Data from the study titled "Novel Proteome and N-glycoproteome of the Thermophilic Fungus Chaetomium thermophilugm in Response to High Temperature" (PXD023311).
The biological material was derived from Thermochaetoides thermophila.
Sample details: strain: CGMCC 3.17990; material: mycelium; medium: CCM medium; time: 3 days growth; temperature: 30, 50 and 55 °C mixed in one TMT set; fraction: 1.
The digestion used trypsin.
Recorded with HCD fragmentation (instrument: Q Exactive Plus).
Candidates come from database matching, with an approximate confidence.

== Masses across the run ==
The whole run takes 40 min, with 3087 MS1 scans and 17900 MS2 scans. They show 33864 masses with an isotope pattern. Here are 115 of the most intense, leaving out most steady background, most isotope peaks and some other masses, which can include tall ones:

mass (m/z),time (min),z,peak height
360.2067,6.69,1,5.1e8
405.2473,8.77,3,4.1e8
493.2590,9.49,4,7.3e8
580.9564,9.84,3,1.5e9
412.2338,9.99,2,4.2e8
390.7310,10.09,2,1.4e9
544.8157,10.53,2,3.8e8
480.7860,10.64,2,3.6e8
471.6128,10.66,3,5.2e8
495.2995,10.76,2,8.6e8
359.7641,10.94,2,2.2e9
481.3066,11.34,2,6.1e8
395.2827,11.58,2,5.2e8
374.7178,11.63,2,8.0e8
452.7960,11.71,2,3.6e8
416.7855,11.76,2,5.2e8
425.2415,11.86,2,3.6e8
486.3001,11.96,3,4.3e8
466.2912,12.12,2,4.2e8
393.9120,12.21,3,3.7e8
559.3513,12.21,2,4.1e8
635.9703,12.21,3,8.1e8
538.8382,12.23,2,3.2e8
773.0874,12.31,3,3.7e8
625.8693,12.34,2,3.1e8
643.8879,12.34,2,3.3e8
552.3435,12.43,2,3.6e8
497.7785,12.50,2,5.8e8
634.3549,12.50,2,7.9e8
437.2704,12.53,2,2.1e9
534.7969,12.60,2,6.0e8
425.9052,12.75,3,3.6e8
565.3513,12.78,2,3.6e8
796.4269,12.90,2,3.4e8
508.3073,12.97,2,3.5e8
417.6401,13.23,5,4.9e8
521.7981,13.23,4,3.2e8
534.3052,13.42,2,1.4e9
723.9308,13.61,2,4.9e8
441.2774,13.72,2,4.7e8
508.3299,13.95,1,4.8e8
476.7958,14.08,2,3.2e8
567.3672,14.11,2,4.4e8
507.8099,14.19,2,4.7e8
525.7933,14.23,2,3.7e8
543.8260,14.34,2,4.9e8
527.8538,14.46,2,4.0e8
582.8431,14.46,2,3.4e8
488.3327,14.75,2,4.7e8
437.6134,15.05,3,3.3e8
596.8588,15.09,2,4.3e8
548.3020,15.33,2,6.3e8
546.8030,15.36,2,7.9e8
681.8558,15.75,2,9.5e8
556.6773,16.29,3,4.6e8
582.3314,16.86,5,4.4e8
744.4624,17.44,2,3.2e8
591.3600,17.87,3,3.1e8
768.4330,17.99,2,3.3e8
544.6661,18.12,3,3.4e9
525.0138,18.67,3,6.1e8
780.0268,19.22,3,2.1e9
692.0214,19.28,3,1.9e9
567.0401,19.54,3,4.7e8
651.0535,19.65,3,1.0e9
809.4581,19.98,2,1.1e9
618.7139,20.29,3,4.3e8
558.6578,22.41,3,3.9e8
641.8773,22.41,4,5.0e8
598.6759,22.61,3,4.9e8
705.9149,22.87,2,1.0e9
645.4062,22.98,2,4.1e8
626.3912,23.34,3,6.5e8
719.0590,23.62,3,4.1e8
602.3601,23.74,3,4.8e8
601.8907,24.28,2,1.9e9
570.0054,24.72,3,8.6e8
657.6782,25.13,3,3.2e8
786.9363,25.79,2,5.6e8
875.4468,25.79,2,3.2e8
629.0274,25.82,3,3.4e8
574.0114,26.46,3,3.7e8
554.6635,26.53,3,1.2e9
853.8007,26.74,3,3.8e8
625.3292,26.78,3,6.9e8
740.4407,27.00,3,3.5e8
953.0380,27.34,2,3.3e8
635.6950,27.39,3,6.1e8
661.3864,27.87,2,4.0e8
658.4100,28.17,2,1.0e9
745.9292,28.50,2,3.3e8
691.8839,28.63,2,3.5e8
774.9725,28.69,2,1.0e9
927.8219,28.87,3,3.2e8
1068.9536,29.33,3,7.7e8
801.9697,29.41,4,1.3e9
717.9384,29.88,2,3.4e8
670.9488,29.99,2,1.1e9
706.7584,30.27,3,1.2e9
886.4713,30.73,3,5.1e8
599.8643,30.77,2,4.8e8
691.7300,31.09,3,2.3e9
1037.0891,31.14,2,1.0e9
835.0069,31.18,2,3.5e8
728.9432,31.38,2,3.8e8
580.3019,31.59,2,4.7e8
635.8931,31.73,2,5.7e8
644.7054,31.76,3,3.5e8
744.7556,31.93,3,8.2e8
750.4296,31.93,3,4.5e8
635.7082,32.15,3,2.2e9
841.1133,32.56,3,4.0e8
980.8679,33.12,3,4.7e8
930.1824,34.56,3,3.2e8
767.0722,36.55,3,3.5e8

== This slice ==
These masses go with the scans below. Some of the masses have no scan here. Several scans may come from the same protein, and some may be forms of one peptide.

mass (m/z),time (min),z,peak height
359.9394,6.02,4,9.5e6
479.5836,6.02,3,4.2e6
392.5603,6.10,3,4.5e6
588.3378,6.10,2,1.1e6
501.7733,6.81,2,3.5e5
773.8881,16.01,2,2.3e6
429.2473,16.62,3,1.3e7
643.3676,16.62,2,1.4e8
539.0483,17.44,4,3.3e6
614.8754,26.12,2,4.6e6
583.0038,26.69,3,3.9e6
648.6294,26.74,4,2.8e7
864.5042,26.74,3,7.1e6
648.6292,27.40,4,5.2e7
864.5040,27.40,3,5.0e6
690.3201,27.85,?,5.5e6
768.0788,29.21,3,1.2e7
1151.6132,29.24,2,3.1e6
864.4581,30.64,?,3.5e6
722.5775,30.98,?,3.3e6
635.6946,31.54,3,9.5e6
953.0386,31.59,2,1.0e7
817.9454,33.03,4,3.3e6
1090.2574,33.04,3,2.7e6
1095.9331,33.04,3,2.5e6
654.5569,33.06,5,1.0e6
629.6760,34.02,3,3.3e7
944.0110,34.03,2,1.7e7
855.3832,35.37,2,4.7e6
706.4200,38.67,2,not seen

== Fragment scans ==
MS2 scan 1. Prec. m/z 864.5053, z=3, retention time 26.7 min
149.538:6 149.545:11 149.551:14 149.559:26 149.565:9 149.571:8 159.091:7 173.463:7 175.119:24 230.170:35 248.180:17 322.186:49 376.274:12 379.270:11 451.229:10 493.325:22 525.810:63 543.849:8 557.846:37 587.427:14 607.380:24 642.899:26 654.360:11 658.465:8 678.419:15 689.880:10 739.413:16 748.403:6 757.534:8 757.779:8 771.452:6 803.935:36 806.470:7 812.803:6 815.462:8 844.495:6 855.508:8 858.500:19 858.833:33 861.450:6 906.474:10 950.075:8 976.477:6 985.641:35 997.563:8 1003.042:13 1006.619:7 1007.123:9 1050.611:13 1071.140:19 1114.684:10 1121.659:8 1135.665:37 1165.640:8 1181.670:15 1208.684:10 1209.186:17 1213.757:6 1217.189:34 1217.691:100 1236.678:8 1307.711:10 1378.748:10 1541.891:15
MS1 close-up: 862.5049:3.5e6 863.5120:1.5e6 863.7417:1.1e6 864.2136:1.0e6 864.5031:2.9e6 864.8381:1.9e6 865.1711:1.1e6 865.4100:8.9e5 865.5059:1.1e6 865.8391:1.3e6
First choice: (+229.16)-K(+229.16)AVIDEVAAADK(+229.16)LEEFR, 0.99
Source protein: Probable Xaa-Pro aminopeptidase P (CTHT_0022480, G0S4E0, Chaetomium thermophilum)
Explained peaks: 175.119: y1; 322.186: y2; 451.229: y3; 1050.611: y6; 525.810: y6(2+); 1165.640: y7; 1236.678: y8; 1307.711: y9; 654.360: y9(2+); 1378.748: y10; 689.880: y10(2+); 739.413: y11(2+); 803.935: y12(2+); 861.450: y13(2+); 1003.042: y16(2+); 587.427: b1; 658.465: b2; 757.534: b3; 379.270: b3(2+); 985.641: b5; 493.325: b5(2+); 1114.684: b6; 557.846: b6(2+); 1213.757: b7; 607.380: b7(2+); 642.899: b8(2+); 678.419: b9(2+); 1541.891: b11; 771.452: b11(2+); 950.075: b12(2+); 1006.619: b13(2+); 1071.140: b14(2+); 1135.665: b15(2+); 1209.186: b16(2+); 858.500: precursor-H2O(3+); 858.833: precursor-NH3(3+); 230.170: intact tag; 1007.123: b13(2+) M+1

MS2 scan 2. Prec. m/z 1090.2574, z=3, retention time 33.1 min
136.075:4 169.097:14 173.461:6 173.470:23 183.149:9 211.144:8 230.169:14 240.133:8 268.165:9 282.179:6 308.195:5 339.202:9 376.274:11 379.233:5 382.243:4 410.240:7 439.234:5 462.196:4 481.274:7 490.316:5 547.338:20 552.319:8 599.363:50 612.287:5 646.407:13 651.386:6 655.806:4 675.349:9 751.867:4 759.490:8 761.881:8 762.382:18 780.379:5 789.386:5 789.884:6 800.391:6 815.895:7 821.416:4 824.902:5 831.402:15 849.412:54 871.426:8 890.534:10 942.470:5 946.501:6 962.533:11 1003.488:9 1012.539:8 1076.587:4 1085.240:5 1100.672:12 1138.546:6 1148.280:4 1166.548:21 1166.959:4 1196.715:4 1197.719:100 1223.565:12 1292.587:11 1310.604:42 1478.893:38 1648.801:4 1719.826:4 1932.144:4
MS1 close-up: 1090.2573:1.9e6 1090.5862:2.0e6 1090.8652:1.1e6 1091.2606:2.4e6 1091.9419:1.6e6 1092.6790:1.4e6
First choice: (+229.16)-ESTQSSPGYGSPLGAAAPALPPIMLVGNK(+229.16), 0.99
Source protein: Ras-like protein (CTHT_0051640, G0SDF9, Chaetomium thermophilum)
Explained peaks: 376.274: y1; 490.316: y2; 547.338: y3; 646.407: y4; 759.490: y5; 890.534: y6; 1100.672: y8; 1197.719: y9; 599.363: y9(2+); 1478.893: y12; 675.349: b4; 762.382: b5; 849.412: b6; 1003.488: b8; 1166.548: b9; 1223.565: b10; 1310.604: b11; 1648.801: b15; 1719.826: b16; 831.402: b6-H2O; 1292.587: b11-H2O; 821.416: a6; 169.097: int(AP); 183.149: int(PL-CO); 211.144: int(PL); 240.133: int(AAP); 268.165: int(PLG); 282.179: int(PAL); 308.195: int(LPP); 339.202: int(PLGA); 379.233: int(PALP); 410.240: int(PLGAA); 439.234: int(PPIM); 462.196: int(PGYGS); 481.274: int(PLGAAA); 552.319: int(PPIML); 651.386: int(PPIMLV); 136.075: Imm-Y; 230.169: intact tag

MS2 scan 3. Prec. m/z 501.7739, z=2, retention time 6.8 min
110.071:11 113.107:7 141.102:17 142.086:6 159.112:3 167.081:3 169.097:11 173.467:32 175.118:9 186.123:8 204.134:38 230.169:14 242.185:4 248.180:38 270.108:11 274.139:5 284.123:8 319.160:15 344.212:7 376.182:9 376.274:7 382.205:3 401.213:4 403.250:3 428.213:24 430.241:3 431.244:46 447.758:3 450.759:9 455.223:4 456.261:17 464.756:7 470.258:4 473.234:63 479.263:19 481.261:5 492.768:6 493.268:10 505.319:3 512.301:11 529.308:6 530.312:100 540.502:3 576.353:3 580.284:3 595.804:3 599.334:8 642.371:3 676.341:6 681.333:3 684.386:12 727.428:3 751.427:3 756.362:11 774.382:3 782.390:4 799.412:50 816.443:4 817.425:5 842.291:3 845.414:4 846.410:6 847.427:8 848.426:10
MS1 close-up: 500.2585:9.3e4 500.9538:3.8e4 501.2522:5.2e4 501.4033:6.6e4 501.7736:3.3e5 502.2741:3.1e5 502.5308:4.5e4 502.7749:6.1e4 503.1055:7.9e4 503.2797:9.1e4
First choice: no confident match

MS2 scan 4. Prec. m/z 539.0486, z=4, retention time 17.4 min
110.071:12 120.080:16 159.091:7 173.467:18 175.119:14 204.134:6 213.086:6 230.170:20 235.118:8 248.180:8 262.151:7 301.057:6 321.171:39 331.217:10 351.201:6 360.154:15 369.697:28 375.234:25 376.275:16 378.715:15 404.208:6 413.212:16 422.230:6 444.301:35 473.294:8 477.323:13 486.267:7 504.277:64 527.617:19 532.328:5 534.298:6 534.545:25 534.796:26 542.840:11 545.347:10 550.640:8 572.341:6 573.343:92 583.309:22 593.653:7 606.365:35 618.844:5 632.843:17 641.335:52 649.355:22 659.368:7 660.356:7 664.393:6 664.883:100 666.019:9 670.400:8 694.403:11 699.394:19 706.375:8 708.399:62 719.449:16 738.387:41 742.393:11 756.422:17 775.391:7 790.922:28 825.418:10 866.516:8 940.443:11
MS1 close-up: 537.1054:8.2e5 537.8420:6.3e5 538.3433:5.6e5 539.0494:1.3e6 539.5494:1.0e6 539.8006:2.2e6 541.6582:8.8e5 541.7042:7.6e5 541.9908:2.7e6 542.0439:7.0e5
First choice: (+229.16)-TLEPWK(+229.16)DSPHEISR, 0.99
Source protein: MGS207 protein (CTHT_0003080, G0RZI5, Chaetomium thermophilum)
Explained peaks: 175.119: y1; 262.151: y2; 375.234: y3; 504.277: y4; 641.335: y5; 321.171: y5(2+); 738.387: y6; 369.697: y6(2+); 825.418: y7; 413.212: y7(2+); 940.443: y8; 649.355: y9(2+); 742.393: y10(2+); 790.922: y11(2+); 527.617: y11(3+); 331.217: b1; 444.301: b2; 573.343: b3; 670.400: b4; 664.883: b7(2+); 708.399: b8(2+); 550.640: b10(3+); 593.653: b11(3+); 660.356: b13(3+); 486.267: y4-H2O; 404.208: y7-H2O(2+); 699.394: b8-H2O(2+); 545.347: a3; 534.545: precursor-H2O(4+); 534.796: precursor-NH3(4+); 235.118: int(PH); 473.294: int(K(+229.16)D); 659.368: int(WK(+229.16)D); 756.422: int(PWK(+229.16)D); 110.071: Imm-H; 159.091: Imm-W; 230.170: intact tag

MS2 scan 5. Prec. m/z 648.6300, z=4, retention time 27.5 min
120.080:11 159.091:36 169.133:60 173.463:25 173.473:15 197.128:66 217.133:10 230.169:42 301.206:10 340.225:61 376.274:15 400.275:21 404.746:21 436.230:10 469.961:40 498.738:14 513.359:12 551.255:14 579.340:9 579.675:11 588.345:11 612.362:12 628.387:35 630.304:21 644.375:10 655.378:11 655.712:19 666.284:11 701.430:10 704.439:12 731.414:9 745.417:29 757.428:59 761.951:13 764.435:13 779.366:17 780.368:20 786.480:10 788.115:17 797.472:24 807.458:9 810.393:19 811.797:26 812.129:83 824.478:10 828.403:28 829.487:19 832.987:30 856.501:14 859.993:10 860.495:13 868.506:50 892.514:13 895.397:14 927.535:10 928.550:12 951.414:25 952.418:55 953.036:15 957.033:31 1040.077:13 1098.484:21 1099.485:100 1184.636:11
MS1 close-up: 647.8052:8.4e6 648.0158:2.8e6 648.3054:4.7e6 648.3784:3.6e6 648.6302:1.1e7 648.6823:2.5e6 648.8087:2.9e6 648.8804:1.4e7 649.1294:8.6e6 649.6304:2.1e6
First choice: (+229.16)-AVIDEVAAADK(+229.16)LEEFRK(+229.16), 0.99
Source protein: Probable Xaa-Pro aminopeptidase P (CTHT_0022480, G0S4E0, Chaetomium thermophilum)
Explained peaks: 376.274: y1; 340.225: y3(2+); 404.746: y4(2+); 704.439: y7(2+); 469.961: y7(3+); 761.951: y8(2+); 797.472: y9(2+); 832.987: y10(2+); 868.506: y11(2+); 579.340: y11(3+); 612.362: y12(3+); 655.378: y13(3+); 1040.077: y14(2+); 731.414: y15(3+); 764.435: y16(3+); 301.206: b1; 400.275: b2; 513.359: b3; 628.387: b4; 757.428: b5; 856.501: b6; 927.535: b7; 1184.636: b10; 892.514: b13(2+); 957.033: b14(2+); 824.478: y10-NH3(2+); 859.993: y11-NH3(2+); 644.375: precursor-NH3(4+); 120.080: Imm-F; 230.169: intact tag; 579.675: y11(3+) M+1; 655.712: y13(3+) M+1; 860.495: y11-NH3(2+) M+1

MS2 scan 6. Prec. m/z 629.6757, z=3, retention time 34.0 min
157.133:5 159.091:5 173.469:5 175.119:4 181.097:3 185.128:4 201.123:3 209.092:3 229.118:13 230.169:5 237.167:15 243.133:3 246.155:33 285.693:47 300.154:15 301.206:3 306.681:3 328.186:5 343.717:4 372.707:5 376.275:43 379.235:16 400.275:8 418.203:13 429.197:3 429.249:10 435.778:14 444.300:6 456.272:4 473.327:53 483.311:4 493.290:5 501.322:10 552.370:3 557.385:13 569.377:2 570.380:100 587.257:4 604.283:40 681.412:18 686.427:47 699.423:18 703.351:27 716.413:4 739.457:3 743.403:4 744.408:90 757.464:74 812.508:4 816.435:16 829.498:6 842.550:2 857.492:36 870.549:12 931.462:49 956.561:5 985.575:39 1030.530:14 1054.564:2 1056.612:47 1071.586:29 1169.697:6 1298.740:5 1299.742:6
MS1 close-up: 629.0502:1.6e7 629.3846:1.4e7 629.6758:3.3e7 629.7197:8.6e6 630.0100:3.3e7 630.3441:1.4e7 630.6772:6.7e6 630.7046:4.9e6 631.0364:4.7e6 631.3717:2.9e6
First choice: (+229.16)-AVTENLVDIVWGDAR, 0.99
Source protein: Probable Xaa-Pro aminopeptidase P (CTHT_0022480, G0S4E0, Chaetomium thermophilum)
Explained peaks: 175.119: y1; 246.155: y2; 181.097: y3(2+); 418.203: y4; 604.283: y5; 703.351: y6; 816.435: y7; 931.462: y8; 1030.530: y9; 301.206: b1; 400.275: b2; 501.322: b3; 744.408: b5; 857.492: b6; 956.561: b7; 1071.586: b8; 587.257: y5-NH3; 483.311: b3-H2O; 1054.564: b8-NH3; 473.327: a3; 716.413: a5; 829.498: a6; 201.123: int(VT); 229.118: int(DI); 328.186: int(LVD); 159.091: Imm-W; 230.169: intact tag

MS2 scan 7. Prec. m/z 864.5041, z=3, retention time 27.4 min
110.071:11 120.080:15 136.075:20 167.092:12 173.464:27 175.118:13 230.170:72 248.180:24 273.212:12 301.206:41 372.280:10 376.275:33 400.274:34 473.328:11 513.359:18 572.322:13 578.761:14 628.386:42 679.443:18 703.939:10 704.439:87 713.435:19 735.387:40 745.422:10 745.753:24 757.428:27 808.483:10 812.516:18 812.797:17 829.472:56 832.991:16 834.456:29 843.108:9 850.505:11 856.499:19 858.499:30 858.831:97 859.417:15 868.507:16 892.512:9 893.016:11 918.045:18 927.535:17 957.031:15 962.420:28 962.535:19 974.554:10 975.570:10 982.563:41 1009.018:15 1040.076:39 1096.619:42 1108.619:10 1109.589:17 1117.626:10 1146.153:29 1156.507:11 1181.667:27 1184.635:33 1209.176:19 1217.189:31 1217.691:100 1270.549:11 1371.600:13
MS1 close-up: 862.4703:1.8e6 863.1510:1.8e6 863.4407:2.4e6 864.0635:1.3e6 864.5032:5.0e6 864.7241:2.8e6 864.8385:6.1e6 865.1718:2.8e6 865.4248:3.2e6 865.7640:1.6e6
The same neutral mass as scan 5, at another charge and at about the same time. The peaks in common include that scan's b10, b13(2+), b14(2+), y1, y7(2+), y10(2+), y11(2+) and y14(2+).
First choice: (+229.16)-AVIDEVAAADK(+229.16)LEEFRK(+229.16), 0.99
Source protein: Probable Xaa-Pro aminopeptidase P (CTHT_0022480, G0S4E0, Chaetomium thermophilum)
Explained peaks: 376.275: y1; 679.443: y3; 808.483: y4; 704.439: y7(2+); 832.991: y10(2+); 868.507: y11(2+); 918.045: y12(2+); 982.563: y13(2+); 1040.076: y14(2+); 1096.619: y15(2+); 1146.153: y16(2+); 301.206: b1; 400.274: b2; 513.359: b3; 628.386: b4; 757.428: b5; 856.499: b6; 927.535: b7; 1184.635: b10; 892.512: b13(2+); 957.031: b14(2+); 1108.619: b16(2+); 273.212: a1; 372.280: a2; 858.499: precursor-H2O(3+); 858.831: precursor-NH3(3+); 120.080: Imm-F; 230.170: intact tag; 893.016: b13(2+) M+1

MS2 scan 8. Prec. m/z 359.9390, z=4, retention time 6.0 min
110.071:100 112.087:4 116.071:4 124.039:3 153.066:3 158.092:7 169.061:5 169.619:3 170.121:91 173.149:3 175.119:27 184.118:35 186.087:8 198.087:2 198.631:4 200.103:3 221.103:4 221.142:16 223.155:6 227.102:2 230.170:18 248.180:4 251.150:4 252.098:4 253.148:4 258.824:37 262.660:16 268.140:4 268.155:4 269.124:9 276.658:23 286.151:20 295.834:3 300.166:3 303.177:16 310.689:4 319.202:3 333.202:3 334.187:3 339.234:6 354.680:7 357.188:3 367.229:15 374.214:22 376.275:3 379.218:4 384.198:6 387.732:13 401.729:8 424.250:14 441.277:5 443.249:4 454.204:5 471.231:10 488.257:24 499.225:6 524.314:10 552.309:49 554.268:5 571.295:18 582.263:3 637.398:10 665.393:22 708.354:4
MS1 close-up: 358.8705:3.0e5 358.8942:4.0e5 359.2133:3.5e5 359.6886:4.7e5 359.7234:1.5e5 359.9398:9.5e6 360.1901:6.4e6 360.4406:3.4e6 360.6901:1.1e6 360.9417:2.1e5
First choice: (+229.16)-HGQLHM(+15.99)NAQR, 0.99
Source protein: UTP--glucose-1-phosphate uridylyltransferase (CTHT_0053750, G0SBJ0, Chaetomium thermophilum)
Explained peaks: 175.119: y1; 303.177: y2; 374.214: y3; 488.257: y4; 367.229: b1; 184.118: b1(2+); 424.250: b2; 552.309: b3; 276.658: b3(2+); 665.393: b4; 333.202: b4(2+); 401.729: b5(2+); 268.155: b5(3+); 158.092: y1-NH3; 286.151: y2-NH3; 357.188: y3-NH3; 471.231: y4-NH3; 571.295: y5-CH4SO; 708.354: y6-CH4SO; 339.234: a1; 524.314: a3; 637.398: a4; 186.087: int(GQ); 200.103: int(AQ); 223.155: int(LH-CO); 251.150: int(LH); 110.071: Imm-H; 112.087: Imm-R-NH3; 230.170: intact tag

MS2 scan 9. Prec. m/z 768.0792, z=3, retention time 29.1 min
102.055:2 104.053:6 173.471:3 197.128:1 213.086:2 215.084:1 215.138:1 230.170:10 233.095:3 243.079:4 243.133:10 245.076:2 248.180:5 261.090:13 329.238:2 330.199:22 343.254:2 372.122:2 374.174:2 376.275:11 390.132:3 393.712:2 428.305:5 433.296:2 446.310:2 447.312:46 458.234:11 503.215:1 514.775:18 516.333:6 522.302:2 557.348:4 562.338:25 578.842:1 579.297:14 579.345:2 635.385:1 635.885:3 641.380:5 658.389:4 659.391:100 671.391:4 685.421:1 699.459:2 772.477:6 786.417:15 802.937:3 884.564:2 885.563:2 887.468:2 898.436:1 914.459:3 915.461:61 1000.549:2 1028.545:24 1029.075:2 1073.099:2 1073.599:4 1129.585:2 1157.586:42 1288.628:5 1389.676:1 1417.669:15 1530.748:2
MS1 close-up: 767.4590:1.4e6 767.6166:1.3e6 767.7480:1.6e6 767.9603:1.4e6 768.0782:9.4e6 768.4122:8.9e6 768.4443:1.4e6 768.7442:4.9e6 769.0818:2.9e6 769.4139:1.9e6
First choice: (+229.16)-VVENDELEMEIIPN(+0.98)AK(+229.16), 0.99
Source protein: UTP--glucose-1-phosphate uridylyltransferase (CTHT_0053750, G0SBJ0, Chaetomium thermophilum)
Explained peaks: 376.275: y1; 447.312: y2; 562.338: y3; 659.391: y4; 330.199: y4(2+); 772.477: y5; 885.563: y6; 329.238: b1; 428.305: b2; 557.348: b3; 671.391: b4; 786.417: b5; 915.461: b6; 1028.545: b7; 1157.586: b8; 1288.628: b9; 1417.669: b10; 1530.748: b11; 641.380: y4-H2O; 898.436: b6-NH3; 887.468: a6; 1000.549: a7; 1129.585: a8; 1389.676: a10; 213.086: int(PN(+0.98)); 215.138: int(EL-CO); 233.095: int(EM-CO); 243.079: int(EM-H2O); 243.133: int(EL); 245.076: int(DE); 261.090: int(EM); 372.122: int(EME-H2O); 374.174: int(LEM); 390.132: int(EME); 503.215: int(ELEM); 102.055: Imm-E; 104.053: Imm-M; 230.170: intact tag

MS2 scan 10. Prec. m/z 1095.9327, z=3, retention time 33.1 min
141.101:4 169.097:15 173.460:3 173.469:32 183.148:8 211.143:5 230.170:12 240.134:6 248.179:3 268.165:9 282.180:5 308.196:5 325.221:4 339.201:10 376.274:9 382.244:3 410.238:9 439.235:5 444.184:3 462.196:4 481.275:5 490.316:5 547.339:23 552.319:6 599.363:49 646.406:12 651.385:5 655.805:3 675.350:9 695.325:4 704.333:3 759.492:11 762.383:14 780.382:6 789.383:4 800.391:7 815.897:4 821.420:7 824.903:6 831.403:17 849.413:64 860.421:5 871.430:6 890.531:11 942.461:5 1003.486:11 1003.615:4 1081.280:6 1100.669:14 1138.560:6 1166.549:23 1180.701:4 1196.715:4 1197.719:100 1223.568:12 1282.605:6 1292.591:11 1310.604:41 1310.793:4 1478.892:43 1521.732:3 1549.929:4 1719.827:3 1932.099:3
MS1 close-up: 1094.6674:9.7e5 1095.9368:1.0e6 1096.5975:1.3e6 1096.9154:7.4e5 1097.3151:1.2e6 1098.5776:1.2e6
First choice: (+229.16)-ESTQSSPGYGSPLGAAAP(+15.99)ALPPIMLVGNK(+229.16) picked at isotope +1, 0.90
Source protein: Ras-like protein (CTHT_0051640, G0SDF9, Chaetomium thermophilum)
Explained peaks: 376.274: y1; 490.316: y2; 547.339: y3; 646.406: y4; 759.492: y5; 890.531: y6; 1003.615: y7; 1100.669: y8; 1197.719: y9; 599.363: y9(2+); 1310.793: y10; 675.350: b4; 762.383: b5; 849.413: b6; 1003.486: b8; 1166.549: b9; 1223.568: b10; 1310.604: b11; 1719.827: b16; 1180.701: y9-NH3; 831.403: b6-H2O; 1292.591: b11-H2O; 821.420: a6; 1138.560: a9; 1282.605: a11; 183.148: int(PL-CO); 211.143: int(PL); 268.165: int(PLG); 282.180: int(ALP); 308.196: int(LPP); 339.201: int(PLGA); 410.238: int(PLGAA); 439.235: int(PPIM); 462.196: int(PGYGS); 481.275: int(PLGAAA); 552.319: int(PPIML); 651.385: int(PPIMLV); 230.170: intact tag

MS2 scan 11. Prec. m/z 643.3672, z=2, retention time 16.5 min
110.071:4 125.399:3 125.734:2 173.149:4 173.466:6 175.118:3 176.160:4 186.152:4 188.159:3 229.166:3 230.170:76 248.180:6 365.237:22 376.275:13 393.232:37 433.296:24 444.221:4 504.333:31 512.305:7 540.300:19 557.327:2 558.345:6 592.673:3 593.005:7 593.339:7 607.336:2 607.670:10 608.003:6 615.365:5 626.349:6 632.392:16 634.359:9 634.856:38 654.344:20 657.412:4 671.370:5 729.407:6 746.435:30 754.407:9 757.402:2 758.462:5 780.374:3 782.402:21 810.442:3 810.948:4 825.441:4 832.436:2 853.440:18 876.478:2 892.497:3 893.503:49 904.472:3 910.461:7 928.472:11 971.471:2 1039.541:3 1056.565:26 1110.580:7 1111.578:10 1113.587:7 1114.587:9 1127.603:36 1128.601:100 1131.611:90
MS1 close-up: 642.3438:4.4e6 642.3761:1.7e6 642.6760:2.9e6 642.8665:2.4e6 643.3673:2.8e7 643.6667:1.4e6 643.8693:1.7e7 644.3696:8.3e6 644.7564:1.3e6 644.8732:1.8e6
First choice: (+229.16)-YFNQAGK(+229.16), 0.99
Source protein: Probable Xaa-Pro aminopeptidase P (CTHT_0022480, G0S4E0, Chaetomium thermophilum)
Explained peaks: 376.275: y1; 433.296: y2; 504.333: y3; 632.392: y4; 746.435: y5; 893.503: y6; 393.232: b1; 540.300: b2; 654.344: b3; 782.402: b4; 853.440: b5; 910.461: b6; 615.365: y4-NH3; 729.407: y5-NH3; 876.478: y6-NH3; 365.237: a1; 512.305: a2; 626.349: a3; 754.407: a4; 825.441: a5; 634.359: precursor-H2O(2+); 634.856: precursor-NH3(2+); 230.170: intact tag

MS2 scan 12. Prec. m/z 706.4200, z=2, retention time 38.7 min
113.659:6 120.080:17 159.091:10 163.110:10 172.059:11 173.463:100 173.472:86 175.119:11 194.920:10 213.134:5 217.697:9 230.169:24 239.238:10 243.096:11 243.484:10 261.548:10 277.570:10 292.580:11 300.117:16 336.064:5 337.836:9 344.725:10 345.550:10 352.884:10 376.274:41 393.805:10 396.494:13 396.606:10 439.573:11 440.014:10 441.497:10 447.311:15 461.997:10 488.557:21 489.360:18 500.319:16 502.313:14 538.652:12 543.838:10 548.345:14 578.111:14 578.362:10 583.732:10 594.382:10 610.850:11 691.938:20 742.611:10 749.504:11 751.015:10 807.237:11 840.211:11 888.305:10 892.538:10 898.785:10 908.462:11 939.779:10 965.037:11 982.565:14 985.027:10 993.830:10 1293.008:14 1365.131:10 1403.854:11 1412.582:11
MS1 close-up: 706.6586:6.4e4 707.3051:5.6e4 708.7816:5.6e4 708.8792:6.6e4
First choice: no peptide assigned

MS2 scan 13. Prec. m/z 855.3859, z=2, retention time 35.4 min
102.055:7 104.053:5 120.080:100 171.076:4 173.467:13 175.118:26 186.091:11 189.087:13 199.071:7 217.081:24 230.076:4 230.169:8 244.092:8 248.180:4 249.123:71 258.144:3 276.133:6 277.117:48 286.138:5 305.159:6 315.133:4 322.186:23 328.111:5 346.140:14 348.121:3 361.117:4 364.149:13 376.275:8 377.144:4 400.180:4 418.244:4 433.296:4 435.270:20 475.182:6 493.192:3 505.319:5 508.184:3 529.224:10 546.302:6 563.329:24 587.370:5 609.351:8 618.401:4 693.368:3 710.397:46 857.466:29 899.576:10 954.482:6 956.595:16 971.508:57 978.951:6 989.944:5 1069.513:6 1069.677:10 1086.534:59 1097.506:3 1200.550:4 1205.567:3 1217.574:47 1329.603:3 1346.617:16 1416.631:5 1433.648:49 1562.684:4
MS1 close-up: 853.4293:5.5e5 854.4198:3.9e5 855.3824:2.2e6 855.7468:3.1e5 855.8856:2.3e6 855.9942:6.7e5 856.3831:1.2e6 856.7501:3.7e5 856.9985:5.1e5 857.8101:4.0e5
First choice: FESEMDNFFQLFR, 0.99
Source protein: UTP--glucose-1-phosphate uridylyltransferase (CTHT_0053750, G0SBJ0, Chaetomium thermophilum)
Explained peaks: 175.118: y1; 322.186: y2; 435.270: y3; 563.329: y4; 710.397: y5; 857.466: y6; 971.508: y7; 1086.534: y8; 1217.574: y9; 1346.617: y10; 1433.648: y11; 1562.684: y12; 277.117: b2; 364.149: b3; 493.192: b4; 305.159: y2-NH3; 418.244: y3-NH3; 546.302: y4-NH3; 693.368: y5-NH3; 954.482: y7-NH3; 1069.513: y8-NH3; 1200.550: y9-NH3; 1416.631: y11-NH3; 346.140: b3-H2O; 475.182: b4-H2O; 249.123: a2; 189.087: int(ES-CO); 199.071: int(ES-H2O); 217.081: int(ES); 230.076: int(DN); 276.133: int(FQ); 348.121: int(SEM); 361.117: int(MDN); 377.144: int(DNF); 508.184: int(MDNF); 102.055: Imm-E; 104.053: Imm-M; 120.080: Imm-F

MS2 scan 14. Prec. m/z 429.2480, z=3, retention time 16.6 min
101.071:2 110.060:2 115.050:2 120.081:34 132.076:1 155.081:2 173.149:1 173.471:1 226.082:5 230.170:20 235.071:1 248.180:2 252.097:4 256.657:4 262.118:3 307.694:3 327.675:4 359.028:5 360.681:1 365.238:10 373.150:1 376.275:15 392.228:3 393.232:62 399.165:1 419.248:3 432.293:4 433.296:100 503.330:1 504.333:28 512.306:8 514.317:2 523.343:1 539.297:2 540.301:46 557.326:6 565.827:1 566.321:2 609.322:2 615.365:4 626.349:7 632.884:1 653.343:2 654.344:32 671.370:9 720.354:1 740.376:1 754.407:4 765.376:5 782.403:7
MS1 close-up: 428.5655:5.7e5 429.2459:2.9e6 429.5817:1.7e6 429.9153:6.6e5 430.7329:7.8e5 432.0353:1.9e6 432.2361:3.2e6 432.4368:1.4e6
Same neutral mass as scan 11, in a different charge state and at about the same time. The peaks in common include scan 11's b1, b2, b3, b4, y1, y2 and y3.
First choice: (+229.16)-YFNQAGK(+229.16), 0.99
Source protein: Probable Xaa-Pro aminopeptidase P (CTHT_0022480, G0S4E0, Chaetomium thermophilum)
Explained peaks: 376.275: y1; 433.296: y2; 504.333: y3; 393.232: b1; 540.301: b2; 654.344: b3; 782.403: b4; 615.365: y4-NH3; 765.376: b4-NH3; 365.238: a1; 512.306: a2; 626.349: a3; 754.407: a4; 262.118: int(FN); 101.071: Imm-Q; 120.081: Imm-F; 230.170: intact tag

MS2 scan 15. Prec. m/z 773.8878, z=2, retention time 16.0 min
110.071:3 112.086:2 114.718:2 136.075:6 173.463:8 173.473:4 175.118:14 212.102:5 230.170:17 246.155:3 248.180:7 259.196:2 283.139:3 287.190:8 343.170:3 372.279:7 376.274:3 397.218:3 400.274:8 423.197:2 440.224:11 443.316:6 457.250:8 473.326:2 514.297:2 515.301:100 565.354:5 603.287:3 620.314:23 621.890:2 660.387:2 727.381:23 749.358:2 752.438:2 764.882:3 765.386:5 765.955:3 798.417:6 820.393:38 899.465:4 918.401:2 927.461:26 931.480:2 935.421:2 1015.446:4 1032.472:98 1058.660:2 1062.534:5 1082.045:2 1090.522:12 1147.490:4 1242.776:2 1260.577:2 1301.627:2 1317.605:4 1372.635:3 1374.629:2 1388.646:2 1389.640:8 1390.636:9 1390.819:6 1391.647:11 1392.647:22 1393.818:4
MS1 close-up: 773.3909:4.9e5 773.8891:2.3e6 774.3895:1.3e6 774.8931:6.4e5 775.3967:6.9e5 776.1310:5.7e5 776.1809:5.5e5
First choice: (+229.16)-GLDPDAEYPNAR, 0.99
Source protein: Transferase-like protein (CTHT_0021630, G0S3K9, Chaetomium thermophilum)
Explained peaks: 175.118: y1; 246.155: y2; 457.250: y4; 620.314: y5; 749.358: y6; 820.393: y7; 935.421: y8; 1032.472: y9; 1147.490: y10; 1260.577: y11; 287.190: b1; 400.274: b2; 515.301: b3; 727.381: b5; 798.417: b6; 927.461: b7; 1090.522: b8; 1301.627: b10; 343.170: y3-NH3; 440.224: y4-NH3; 603.287: y5-NH3; 918.401: y8-NH3; 1015.446: y9-NH3; 259.196: a1; 372.279: a2; 899.465: a7; 1062.534: a8; 764.882: precursor-H2O(2+); 212.102: int(PN); 283.139: int(PNA); 112.086: Imm-R-NH3; 136.075: Imm-Y; 230.170: intact tag; 765.386: precursor-H2O(2+) M+1

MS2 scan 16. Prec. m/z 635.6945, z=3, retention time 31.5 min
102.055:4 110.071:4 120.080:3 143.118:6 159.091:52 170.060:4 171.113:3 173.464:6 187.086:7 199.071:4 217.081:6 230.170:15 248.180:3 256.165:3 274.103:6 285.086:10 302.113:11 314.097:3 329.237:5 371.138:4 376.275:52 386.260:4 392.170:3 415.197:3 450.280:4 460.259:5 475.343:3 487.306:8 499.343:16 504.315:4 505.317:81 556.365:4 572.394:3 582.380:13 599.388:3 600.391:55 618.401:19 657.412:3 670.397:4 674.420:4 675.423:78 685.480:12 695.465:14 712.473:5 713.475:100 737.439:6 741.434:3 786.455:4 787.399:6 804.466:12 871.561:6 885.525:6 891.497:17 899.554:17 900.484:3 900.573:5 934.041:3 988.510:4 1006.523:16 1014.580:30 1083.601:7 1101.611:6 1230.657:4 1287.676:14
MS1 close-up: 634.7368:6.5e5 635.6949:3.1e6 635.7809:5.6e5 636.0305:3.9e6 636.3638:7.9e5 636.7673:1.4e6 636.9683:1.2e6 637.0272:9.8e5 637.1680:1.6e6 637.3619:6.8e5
First choice: (+229.16)-VGLTLWDSEGLEK(+229.16), 0.99
Source protein: Putative GTP binding protein (CTHT_0012160, G0S131, Chaetomium thermophilum)
Explained peaks: 376.275: y1; 505.317: y2; 618.401: y3; 675.423: y4; 804.466: y5; 891.497: y6; 1006.523: y7; 329.237: b1; 386.260: b2; 499.343: b3; 600.391: b4; 713.475: b5; 899.554: b6; 1014.580: b7; 1101.611: b8; 1230.657: b9; 1287.676: b10; 487.306: y2-H2O; 657.412: y4-H2O; 786.455: y5-H2O; 988.510: y7-H2O; 582.380: b4-H2O; 695.465: b5-H2O; 1083.601: b8-H2O; 572.394: a4; 685.480: a5; 871.561: a6; 143.118: int(GL-CO); 171.113: int(GL); 199.071: int(SE-H2O); 217.081: int(SE); 274.103: int(SEG); 302.113: int(WD); 415.197: int(LWD); 102.055: Imm-E; 159.091: Imm-W; 230.170: intact tag

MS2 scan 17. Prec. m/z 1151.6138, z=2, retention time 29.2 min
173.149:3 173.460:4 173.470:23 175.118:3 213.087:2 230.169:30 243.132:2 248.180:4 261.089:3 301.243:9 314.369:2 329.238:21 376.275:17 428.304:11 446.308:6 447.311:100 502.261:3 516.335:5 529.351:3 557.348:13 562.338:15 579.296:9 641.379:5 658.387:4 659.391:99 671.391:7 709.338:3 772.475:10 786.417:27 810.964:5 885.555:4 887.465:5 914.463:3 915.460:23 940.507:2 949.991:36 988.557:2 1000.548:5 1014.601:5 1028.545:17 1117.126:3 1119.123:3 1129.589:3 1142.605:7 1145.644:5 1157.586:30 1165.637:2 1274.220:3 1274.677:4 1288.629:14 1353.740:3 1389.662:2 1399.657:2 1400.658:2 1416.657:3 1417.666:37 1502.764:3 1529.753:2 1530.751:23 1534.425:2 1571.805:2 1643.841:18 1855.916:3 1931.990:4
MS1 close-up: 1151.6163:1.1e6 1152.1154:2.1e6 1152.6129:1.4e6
The same neutral mass as scan 9, in a different charge state and at about the same time. The peaks in common include scan 9's b10, b11, y1, y2, y3, y4, y5 and y6.
First choice: (+229.16)-VVENDELEMEIIPN(+0.98)AK(+229.16), 0.99
Source protein: UTP--glucose-1-phosphate uridylyltransferase (CTHT_0053750, G0SBJ0, Chaetomium thermophilum)
Explained peaks: 376.275: y1; 447.311: y2; 562.338: y3; 659.391: y4; 772.475: y5; 885.555: y6; 1014.601: y7; 1145.644: y8; 1274.677: y9; 329.238: b1; 428.304: b2; 557.348: b3; 671.391: b4; 786.417: b5; 915.460: b6; 1028.545: b7; 1157.586: b8; 1288.629: b9; 1417.666: b10; 1530.751: b11; 1643.841: b12; 1855.916: b14; 641.379: y4-H2O; 1399.657: b10-H2O; 301.243: a1; 529.351: a3; 887.465: a6; 1000.548: a7; 1129.589: a8; 1502.764: a11; 1142.605: precursor-H2O(2+); 213.087: int(PN(+0.98)); 243.132: int(EL); 261.089: int(EM); 230.169: intact tag; 1400.658: b10-H2O M+1

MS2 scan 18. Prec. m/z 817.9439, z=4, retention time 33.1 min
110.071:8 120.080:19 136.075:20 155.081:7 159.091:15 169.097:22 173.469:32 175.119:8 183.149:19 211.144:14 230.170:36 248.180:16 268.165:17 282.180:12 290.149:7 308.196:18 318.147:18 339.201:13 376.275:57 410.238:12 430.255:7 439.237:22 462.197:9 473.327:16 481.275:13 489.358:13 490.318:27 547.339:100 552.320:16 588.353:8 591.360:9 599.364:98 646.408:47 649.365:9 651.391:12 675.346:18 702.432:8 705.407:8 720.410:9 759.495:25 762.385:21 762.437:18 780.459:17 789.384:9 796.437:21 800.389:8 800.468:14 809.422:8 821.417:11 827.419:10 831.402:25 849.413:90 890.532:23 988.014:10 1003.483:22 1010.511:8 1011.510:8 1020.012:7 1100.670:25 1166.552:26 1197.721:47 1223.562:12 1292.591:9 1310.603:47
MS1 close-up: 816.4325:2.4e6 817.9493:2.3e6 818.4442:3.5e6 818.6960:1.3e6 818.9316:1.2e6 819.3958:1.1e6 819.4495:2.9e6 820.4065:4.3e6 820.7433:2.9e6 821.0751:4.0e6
Same neutral mass as scan 2, in a different charge state and at about the same time. The peaks in common include that scan's y2, y3, y4, y5, y6, y8, y9 and y9(2+).
First choice: (+229.16)-ESTQSSPGYGSPLGAAAPALPPIMLVGNK(+229.16), 0.99
Source protein: Ras-like protein (CTHT_0051640, G0SDF9, Chaetomium thermophilum)
Explained peaks: 376.275: y1; 490.318: y2; 547.339: y3; 646.408: y4; 759.495: y5; 890.532: y6; 1100.670: y8; 1197.721: y9; 599.364: y9(2+); 675.346: b4; 762.385: b5; 849.413: b6; 1003.483: b8; 1166.552: b9; 1223.562: b10; 1310.603: b11; 831.402: b6-H2O; 1292.591: b11-H2O; 821.417: a6; 155.081: int(PG); 169.097: int(AP); 183.149: int(PL-CO); 211.144: int(PL); 268.165: int(PLG); 282.180: int(PAL); 308.196: int(LPP); 318.147: int(PGY); 339.201: int(PLGA); 410.238: int(PLGAA); 439.237: int(PPIM); 462.197: int(PGYGS); 481.275: int(PLGAAA); 552.320: int(PPIML); 651.391: int(PPIMLV); 136.075: Imm-Y; 230.170: intact tag

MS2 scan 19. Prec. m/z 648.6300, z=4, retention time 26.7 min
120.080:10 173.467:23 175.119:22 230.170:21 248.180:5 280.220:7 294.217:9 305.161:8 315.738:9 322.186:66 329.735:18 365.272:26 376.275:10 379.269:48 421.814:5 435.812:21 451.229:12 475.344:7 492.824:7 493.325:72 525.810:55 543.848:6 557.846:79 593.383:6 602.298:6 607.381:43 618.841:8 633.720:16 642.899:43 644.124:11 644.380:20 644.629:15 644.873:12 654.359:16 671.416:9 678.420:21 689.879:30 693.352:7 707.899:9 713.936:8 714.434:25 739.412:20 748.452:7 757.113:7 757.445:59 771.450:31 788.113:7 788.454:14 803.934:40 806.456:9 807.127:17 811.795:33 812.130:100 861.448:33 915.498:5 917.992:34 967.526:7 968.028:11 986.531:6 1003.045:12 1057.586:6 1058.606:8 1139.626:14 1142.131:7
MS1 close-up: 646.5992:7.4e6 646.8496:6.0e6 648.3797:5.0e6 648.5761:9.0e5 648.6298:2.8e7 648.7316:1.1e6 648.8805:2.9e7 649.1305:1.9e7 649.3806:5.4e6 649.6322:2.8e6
The same neutral mass as scan 1, at another charge and at about the same time. Recurring here: scan 1's y3, y6(2+), y9(2+), y10(2+), y11(2+), y12(2+), y13(2+) and y16(2+).
First choice: (+229.16)-K(+229.16)AVIDEVAAADK(+229.16)LEEFR, 0.99
Source protein: Probable Xaa-Pro aminopeptidase P (CTHT_0022480, G0S4E0, Chaetomium thermophilum)
Explained peaks: 175.119: y1; 322.186: y2; 451.229: y3; 693.352: y5; 525.810: y6(2+); 618.841: y8(2+); 654.359: y9(2+); 689.879: y10(2+); 739.412: y11(2+); 803.934: y12(2+); 861.448: y13(2+); 917.992: y14(2+); 967.526: y15(2+); 1003.045: y16(2+); 294.217: b1(2+); 329.735: b2(2+); 379.269: b3(2+); 435.812: b4(2+); 493.325: b5(2+); 557.846: b6(2+); 607.381: b7(2+); 642.899: b8(2+); 678.420: b9(2+); 713.936: b10(2+); 771.450: b11(2+); 633.720: b12(3+); 671.416: b13(3+); 714.434: b14(3+); 757.445: b15(3+); 305.161: y2-NH3; 644.124: precursor-H2O(4+); 644.380: precursor-NH3(4+); 120.080: Imm-F; 230.170: intact tag; 644.629: precursor-NH3(4+) M+1; 968.028: y15(2+) M+1

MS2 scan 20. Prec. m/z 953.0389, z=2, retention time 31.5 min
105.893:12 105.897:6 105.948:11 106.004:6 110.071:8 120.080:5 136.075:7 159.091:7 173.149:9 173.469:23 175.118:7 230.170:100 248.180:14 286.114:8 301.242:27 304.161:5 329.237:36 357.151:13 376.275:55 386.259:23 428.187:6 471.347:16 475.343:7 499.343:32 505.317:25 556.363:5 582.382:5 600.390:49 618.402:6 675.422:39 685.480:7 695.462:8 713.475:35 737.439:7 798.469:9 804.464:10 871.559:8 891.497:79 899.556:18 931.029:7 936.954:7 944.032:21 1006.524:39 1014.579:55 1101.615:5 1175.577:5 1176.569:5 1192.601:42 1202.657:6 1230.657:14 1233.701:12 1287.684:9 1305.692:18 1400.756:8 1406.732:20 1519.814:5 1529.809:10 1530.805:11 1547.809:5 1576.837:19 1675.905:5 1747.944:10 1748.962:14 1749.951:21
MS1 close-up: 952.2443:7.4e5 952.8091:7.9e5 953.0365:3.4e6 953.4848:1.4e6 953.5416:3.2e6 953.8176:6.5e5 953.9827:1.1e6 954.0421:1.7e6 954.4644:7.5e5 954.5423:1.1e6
The same neutral mass as scan 16, in a different charge state and at about the same time. The peaks in common include that scan's b10, y1, y2, y3, y4, y5, y6 and y7.
First choice: (+229.16)-VGLTLWDSEGLEK(+229.16), 0.99
Source protein: Putative GTP binding protein (CTHT_0012160, G0S131, Chaetomium thermophilum)
Explained peaks: 376.275: y1; 505.317: y2; 618.402: y3; 675.422: y4; 804.464: y5; 891.497: y6; 1006.524: y7; 1192.601: y8; 1305.692: y9; 1406.732: y10; 1519.814: y11; 1576.837: y12; 329.237: b1; 386.259: b2; 499.343: b3; 600.390: b4; 713.475: b5; 899.556: b6; 1014.579: b7; 1101.615: b8; 1230.657: b9; 1287.684: b10; 1400.756: b11; 1529.809: b12; 1175.577: y8-NH3; 582.382: b4-H2O; 695.462: b5-H2O; 301.242: a1; 471.347: a3; 685.480: a5; 871.559: a6; 1202.657: a9; 944.032: precursor-H2O(2+); 159.091: Imm-W; 230.170: intact tag; 1530.805: b12 M+1

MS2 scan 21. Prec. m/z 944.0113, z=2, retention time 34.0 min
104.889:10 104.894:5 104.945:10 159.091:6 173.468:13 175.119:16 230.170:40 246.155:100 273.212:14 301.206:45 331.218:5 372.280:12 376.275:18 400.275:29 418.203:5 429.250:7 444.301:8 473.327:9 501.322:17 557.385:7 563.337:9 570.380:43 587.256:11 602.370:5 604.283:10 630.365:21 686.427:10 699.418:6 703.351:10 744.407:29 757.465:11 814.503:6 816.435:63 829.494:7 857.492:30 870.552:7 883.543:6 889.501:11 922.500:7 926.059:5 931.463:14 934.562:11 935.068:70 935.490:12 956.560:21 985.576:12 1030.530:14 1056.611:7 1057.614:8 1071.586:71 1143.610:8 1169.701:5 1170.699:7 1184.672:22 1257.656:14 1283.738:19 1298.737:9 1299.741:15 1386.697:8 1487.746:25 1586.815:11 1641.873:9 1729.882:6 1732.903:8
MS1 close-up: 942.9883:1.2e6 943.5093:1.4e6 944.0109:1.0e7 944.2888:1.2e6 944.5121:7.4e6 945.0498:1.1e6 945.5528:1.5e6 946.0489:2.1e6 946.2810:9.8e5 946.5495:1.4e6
The same neutral mass as scan 6, at another charge and at about the same time. Shared peaks include that scan's y1, y2, y4, y5, y6, y7, y8 and y9.
First choice: (+229.16)-AVTENLVDIVWGDAR, 0.99
Source protein: Probable Xaa-Pro aminopeptidase P (CTHT_0022480, G0S4E0, Chaetomium thermophilum)
Explained peaks: 175.119: y1; 246.155: y2; 418.203: y4; 604.283: y5; 703.351: y6; 816.435: y7; 931.463: y8; 1030.530: y9; 1143.610: y10; 1257.656: y11; 1386.697: y12; 1487.746: y13; 1586.815: y14; 301.206: b1; 400.275: b2; 501.322: b3; 630.365: b4; 744.407: b5; 857.492: b6; 956.560: b7; 1071.586: b8; 1184.672: b9; 1283.738: b10; 1641.873: b13; 587.256: y5-NH3; 273.212: a1; 372.280: a2; 473.327: a3; 602.370: a4; 829.494: a6; 935.490: precursor-NH3(2+); 159.091: Imm-W; 230.170: intact tag

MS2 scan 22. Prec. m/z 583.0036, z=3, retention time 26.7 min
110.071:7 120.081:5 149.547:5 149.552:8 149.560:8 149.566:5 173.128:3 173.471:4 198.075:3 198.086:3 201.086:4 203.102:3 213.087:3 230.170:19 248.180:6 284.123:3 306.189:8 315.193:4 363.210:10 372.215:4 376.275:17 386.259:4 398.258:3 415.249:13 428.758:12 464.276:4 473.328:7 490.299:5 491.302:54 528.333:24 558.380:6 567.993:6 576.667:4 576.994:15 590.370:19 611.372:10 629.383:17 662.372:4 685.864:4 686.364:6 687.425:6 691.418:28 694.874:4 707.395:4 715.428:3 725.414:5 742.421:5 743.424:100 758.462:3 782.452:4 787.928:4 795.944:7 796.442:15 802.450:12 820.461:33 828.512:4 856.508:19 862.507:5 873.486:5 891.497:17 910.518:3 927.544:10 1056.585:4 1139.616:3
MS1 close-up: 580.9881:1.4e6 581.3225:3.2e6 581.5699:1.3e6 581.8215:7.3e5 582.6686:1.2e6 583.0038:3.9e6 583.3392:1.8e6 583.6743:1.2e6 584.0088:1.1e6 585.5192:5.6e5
First choice: (+229.16)-NALTNLAETVK(+229.16)D, 0.99
Source protein: UTP--glucose-1-phosphate uridylyltransferase (CTHT_0053750, G0SBJ0, Chaetomium thermophilum)
Explained peaks: 491.302: y2; 590.370: y3; 691.418: y4; 820.461: y5; 891.497: y6; 415.249: b2; 528.333: b3; 629.383: b4; 743.424: b5; 856.508: b6; 927.544: b7; 1056.585: b8; 802.450: y5-H2O; 873.486: y6-H2O; 611.372: b4-H2O; 725.414: b5-H2O; 910.518: b7-NH3; 1139.616: b9-H2O; 715.428: a5; 828.512: a6; 201.086: int(AE); 558.380: int(TVK(+229.16)); 687.425: int(ETVK(+229.16)); 230.170: intact tag

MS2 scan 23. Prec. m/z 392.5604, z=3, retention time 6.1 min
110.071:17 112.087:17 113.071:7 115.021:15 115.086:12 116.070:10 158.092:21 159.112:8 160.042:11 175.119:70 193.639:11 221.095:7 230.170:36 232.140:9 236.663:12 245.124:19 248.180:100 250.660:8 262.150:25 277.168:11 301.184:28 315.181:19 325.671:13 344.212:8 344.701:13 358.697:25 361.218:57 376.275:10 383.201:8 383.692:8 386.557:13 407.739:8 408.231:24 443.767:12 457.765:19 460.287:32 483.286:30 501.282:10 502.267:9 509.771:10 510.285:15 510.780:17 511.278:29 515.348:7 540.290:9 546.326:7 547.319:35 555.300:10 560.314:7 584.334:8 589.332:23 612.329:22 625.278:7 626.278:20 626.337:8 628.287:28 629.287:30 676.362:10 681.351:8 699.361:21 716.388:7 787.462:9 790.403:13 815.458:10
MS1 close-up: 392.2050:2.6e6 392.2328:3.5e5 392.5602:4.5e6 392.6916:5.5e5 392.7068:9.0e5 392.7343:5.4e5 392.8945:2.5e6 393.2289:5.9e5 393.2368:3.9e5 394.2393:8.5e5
First choice: (+229.16)-RNESVVSR, 0.99
Source protein: alpha-1,3-glucan synthase (CTHT_0020670, G0S3E0, Chaetomium thermophilum)
Explained peaks: 175.119: y1; 262.150: y2; 361.218: y3; 460.287: y4; 547.319: y5; 676.362: y6; 790.403: y7; 193.639: b1(2+); 250.660: b2(2+); 315.181: b3(2+); 716.388: b4; 358.697: b4(2+); 815.458: b5; 408.231: b5(2+); 457.765: b6(2+); 501.282: b7(2+); 158.092: y1-NH3; 245.124: y2-NH3; 483.286: b2-NH3; 612.329: b3-NH3; 699.361: b4-NH3; 787.462: a5; 386.557: precursor-H2O(3+); 112.087: Imm-R-NH3; 230.170: intact tag

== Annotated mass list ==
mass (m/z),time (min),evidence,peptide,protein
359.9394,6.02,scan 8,(+229.16)-HGQLHM(+15.99)NAQR,UTP--glucose-1-phosphate uridylyltransferase (G0SBJ0)
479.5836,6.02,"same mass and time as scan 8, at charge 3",(+229.16)-HGQLHM(+15.99)NAQR,UTP--glucose-1-phosphate uridylyltransferase (G0SBJ0)
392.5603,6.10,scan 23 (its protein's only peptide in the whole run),(+229.16)-RNESVVSR,"alpha-1,3-glucan synthase (G0S3E0) (rests on one peptide)"
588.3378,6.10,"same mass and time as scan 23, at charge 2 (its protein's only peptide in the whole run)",(+229.16)-RNESVVSR,"alpha-1,3-glucan synthase (G0S3E0) (rests on one peptide)"
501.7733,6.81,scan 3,unknown,-
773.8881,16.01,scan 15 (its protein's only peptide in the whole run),(+229.16)-GLDPDAEYPNAR,Transferase-like protein (G0S3K9) (rests on one peptide)
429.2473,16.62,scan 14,(+229.16)-YFNQAGK(+229.16),Probable Xaa-Pro aminopeptidase P (G0S4E0)
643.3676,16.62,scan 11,(+229.16)-YFNQAGK(+229.16),Probable Xaa-Pro aminopeptidase P (G0S4E0)
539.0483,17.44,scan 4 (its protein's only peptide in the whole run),(+229.16)-TLEPWK(+229.16)DSPHEISR,MGS207 protein (G0RZI5) (rests on one peptide)
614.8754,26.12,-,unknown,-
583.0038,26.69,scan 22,(+229.16)-NALTNLAETVK(+229.16)D,UTP--glucose-1-phosphate uridylyltransferase (G0SBJ0)
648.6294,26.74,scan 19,(+229.16)-K(+229.16)AVIDEVAAADK(+229.16)LEEFR,Probable Xaa-Pro aminopeptidase P (G0S4E0)
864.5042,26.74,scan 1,(+229.16)-K(+229.16)AVIDEVAAADK(+229.16)LEEFR,Probable Xaa-Pro aminopeptidase P (G0S4E0)
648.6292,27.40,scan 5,(+229.16)-AVIDEVAAADK(+229.16)LEEFRK(+229.16),Probable Xaa-Pro aminopeptidase P (G0S4E0)
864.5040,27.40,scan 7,(+229.16)-AVIDEVAAADK(+229.16)LEEFRK(+229.16),Probable Xaa-Pro aminopeptidase P (G0S4E0)
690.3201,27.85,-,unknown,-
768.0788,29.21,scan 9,(+229.16)-VVENDELEMEIIPN(+0.98)AK(+229.16),UTP--glucose-1-phosphate uridylyltransferase (G0SBJ0)
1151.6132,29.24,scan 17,(+229.16)-VVENDELEMEIIPN(+0.98)AK(+229.16),UTP--glucose-1-phosphate uridylyltransferase (G0SBJ0)
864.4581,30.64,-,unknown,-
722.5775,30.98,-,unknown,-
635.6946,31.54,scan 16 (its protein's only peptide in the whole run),(+229.16)-VGLTLWDSEGLEK(+229.16),Putative GTP binding protein (G0S131) (rests on one peptide)
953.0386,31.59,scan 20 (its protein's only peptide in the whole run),(+229.16)-VGLTLWDSEGLEK(+229.16),Putative GTP binding protein (G0S131) (rests on one peptide)
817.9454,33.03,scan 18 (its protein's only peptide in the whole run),(+229.16)-ESTQSSPGYGSPLGAAAPALPPIMLVGNK(+229.16),Ras-like protein (G0SDF9) (rests on one peptide)
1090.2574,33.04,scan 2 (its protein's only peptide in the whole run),(+229.16)-ESTQSSPGYGSPLGAAAPALPPIMLVGNK(+229.16),Ras-like protein (G0SDF9) (rests on one peptide)
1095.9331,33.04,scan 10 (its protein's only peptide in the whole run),(+229.16)-ESTQSSPGYGSPLGAAAP(+15.99)ALPPIMLVGNK(+229.16) picked at isotope +1,Ras-like protein (G0SDF9) (rests on one peptide)
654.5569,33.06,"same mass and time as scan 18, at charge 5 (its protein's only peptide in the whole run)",(+229.16)-ESTQSSPGYGSPLGAAAPALPPIMLVGNK(+229.16),Ras-like protein (G0SDF9) (rests on one peptide)
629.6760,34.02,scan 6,(+229.16)-AVTENLVDIVWGDAR,Probable Xaa-Pro aminopeptidase P (G0S4E0)
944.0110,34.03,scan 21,(+229.16)-AVTENLVDIVWGDAR,Probable Xaa-Pro aminopeptidase P (G0S4E0)
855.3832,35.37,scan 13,FESEMDNFFQLFR,UTP--glucose-1-phosphate uridylyltransferase (G0SBJ0)
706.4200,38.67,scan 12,unknown,-

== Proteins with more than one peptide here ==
- Scans 1, 5, 6, 7, 11, 14, 19 and 21: 4 peptides of Probable Xaa-Pro aminopeptidase P (CTHT_0022480, G0S4E0, Chaetomium thermophilum). These scans cover residues 172-178, 240-254 and 450-467 of its 714 residues.
- Scans 8, 9, 13, 17 and 22: 4 peptides of UTP--glucose-1-phosphate uridylyltransferase (CTHT_0053750, G0SBJ0, Chaetomium thermophilum). These scans cover residues 131-142, 149-161, 431-446 and 508-517 of its 602 residues.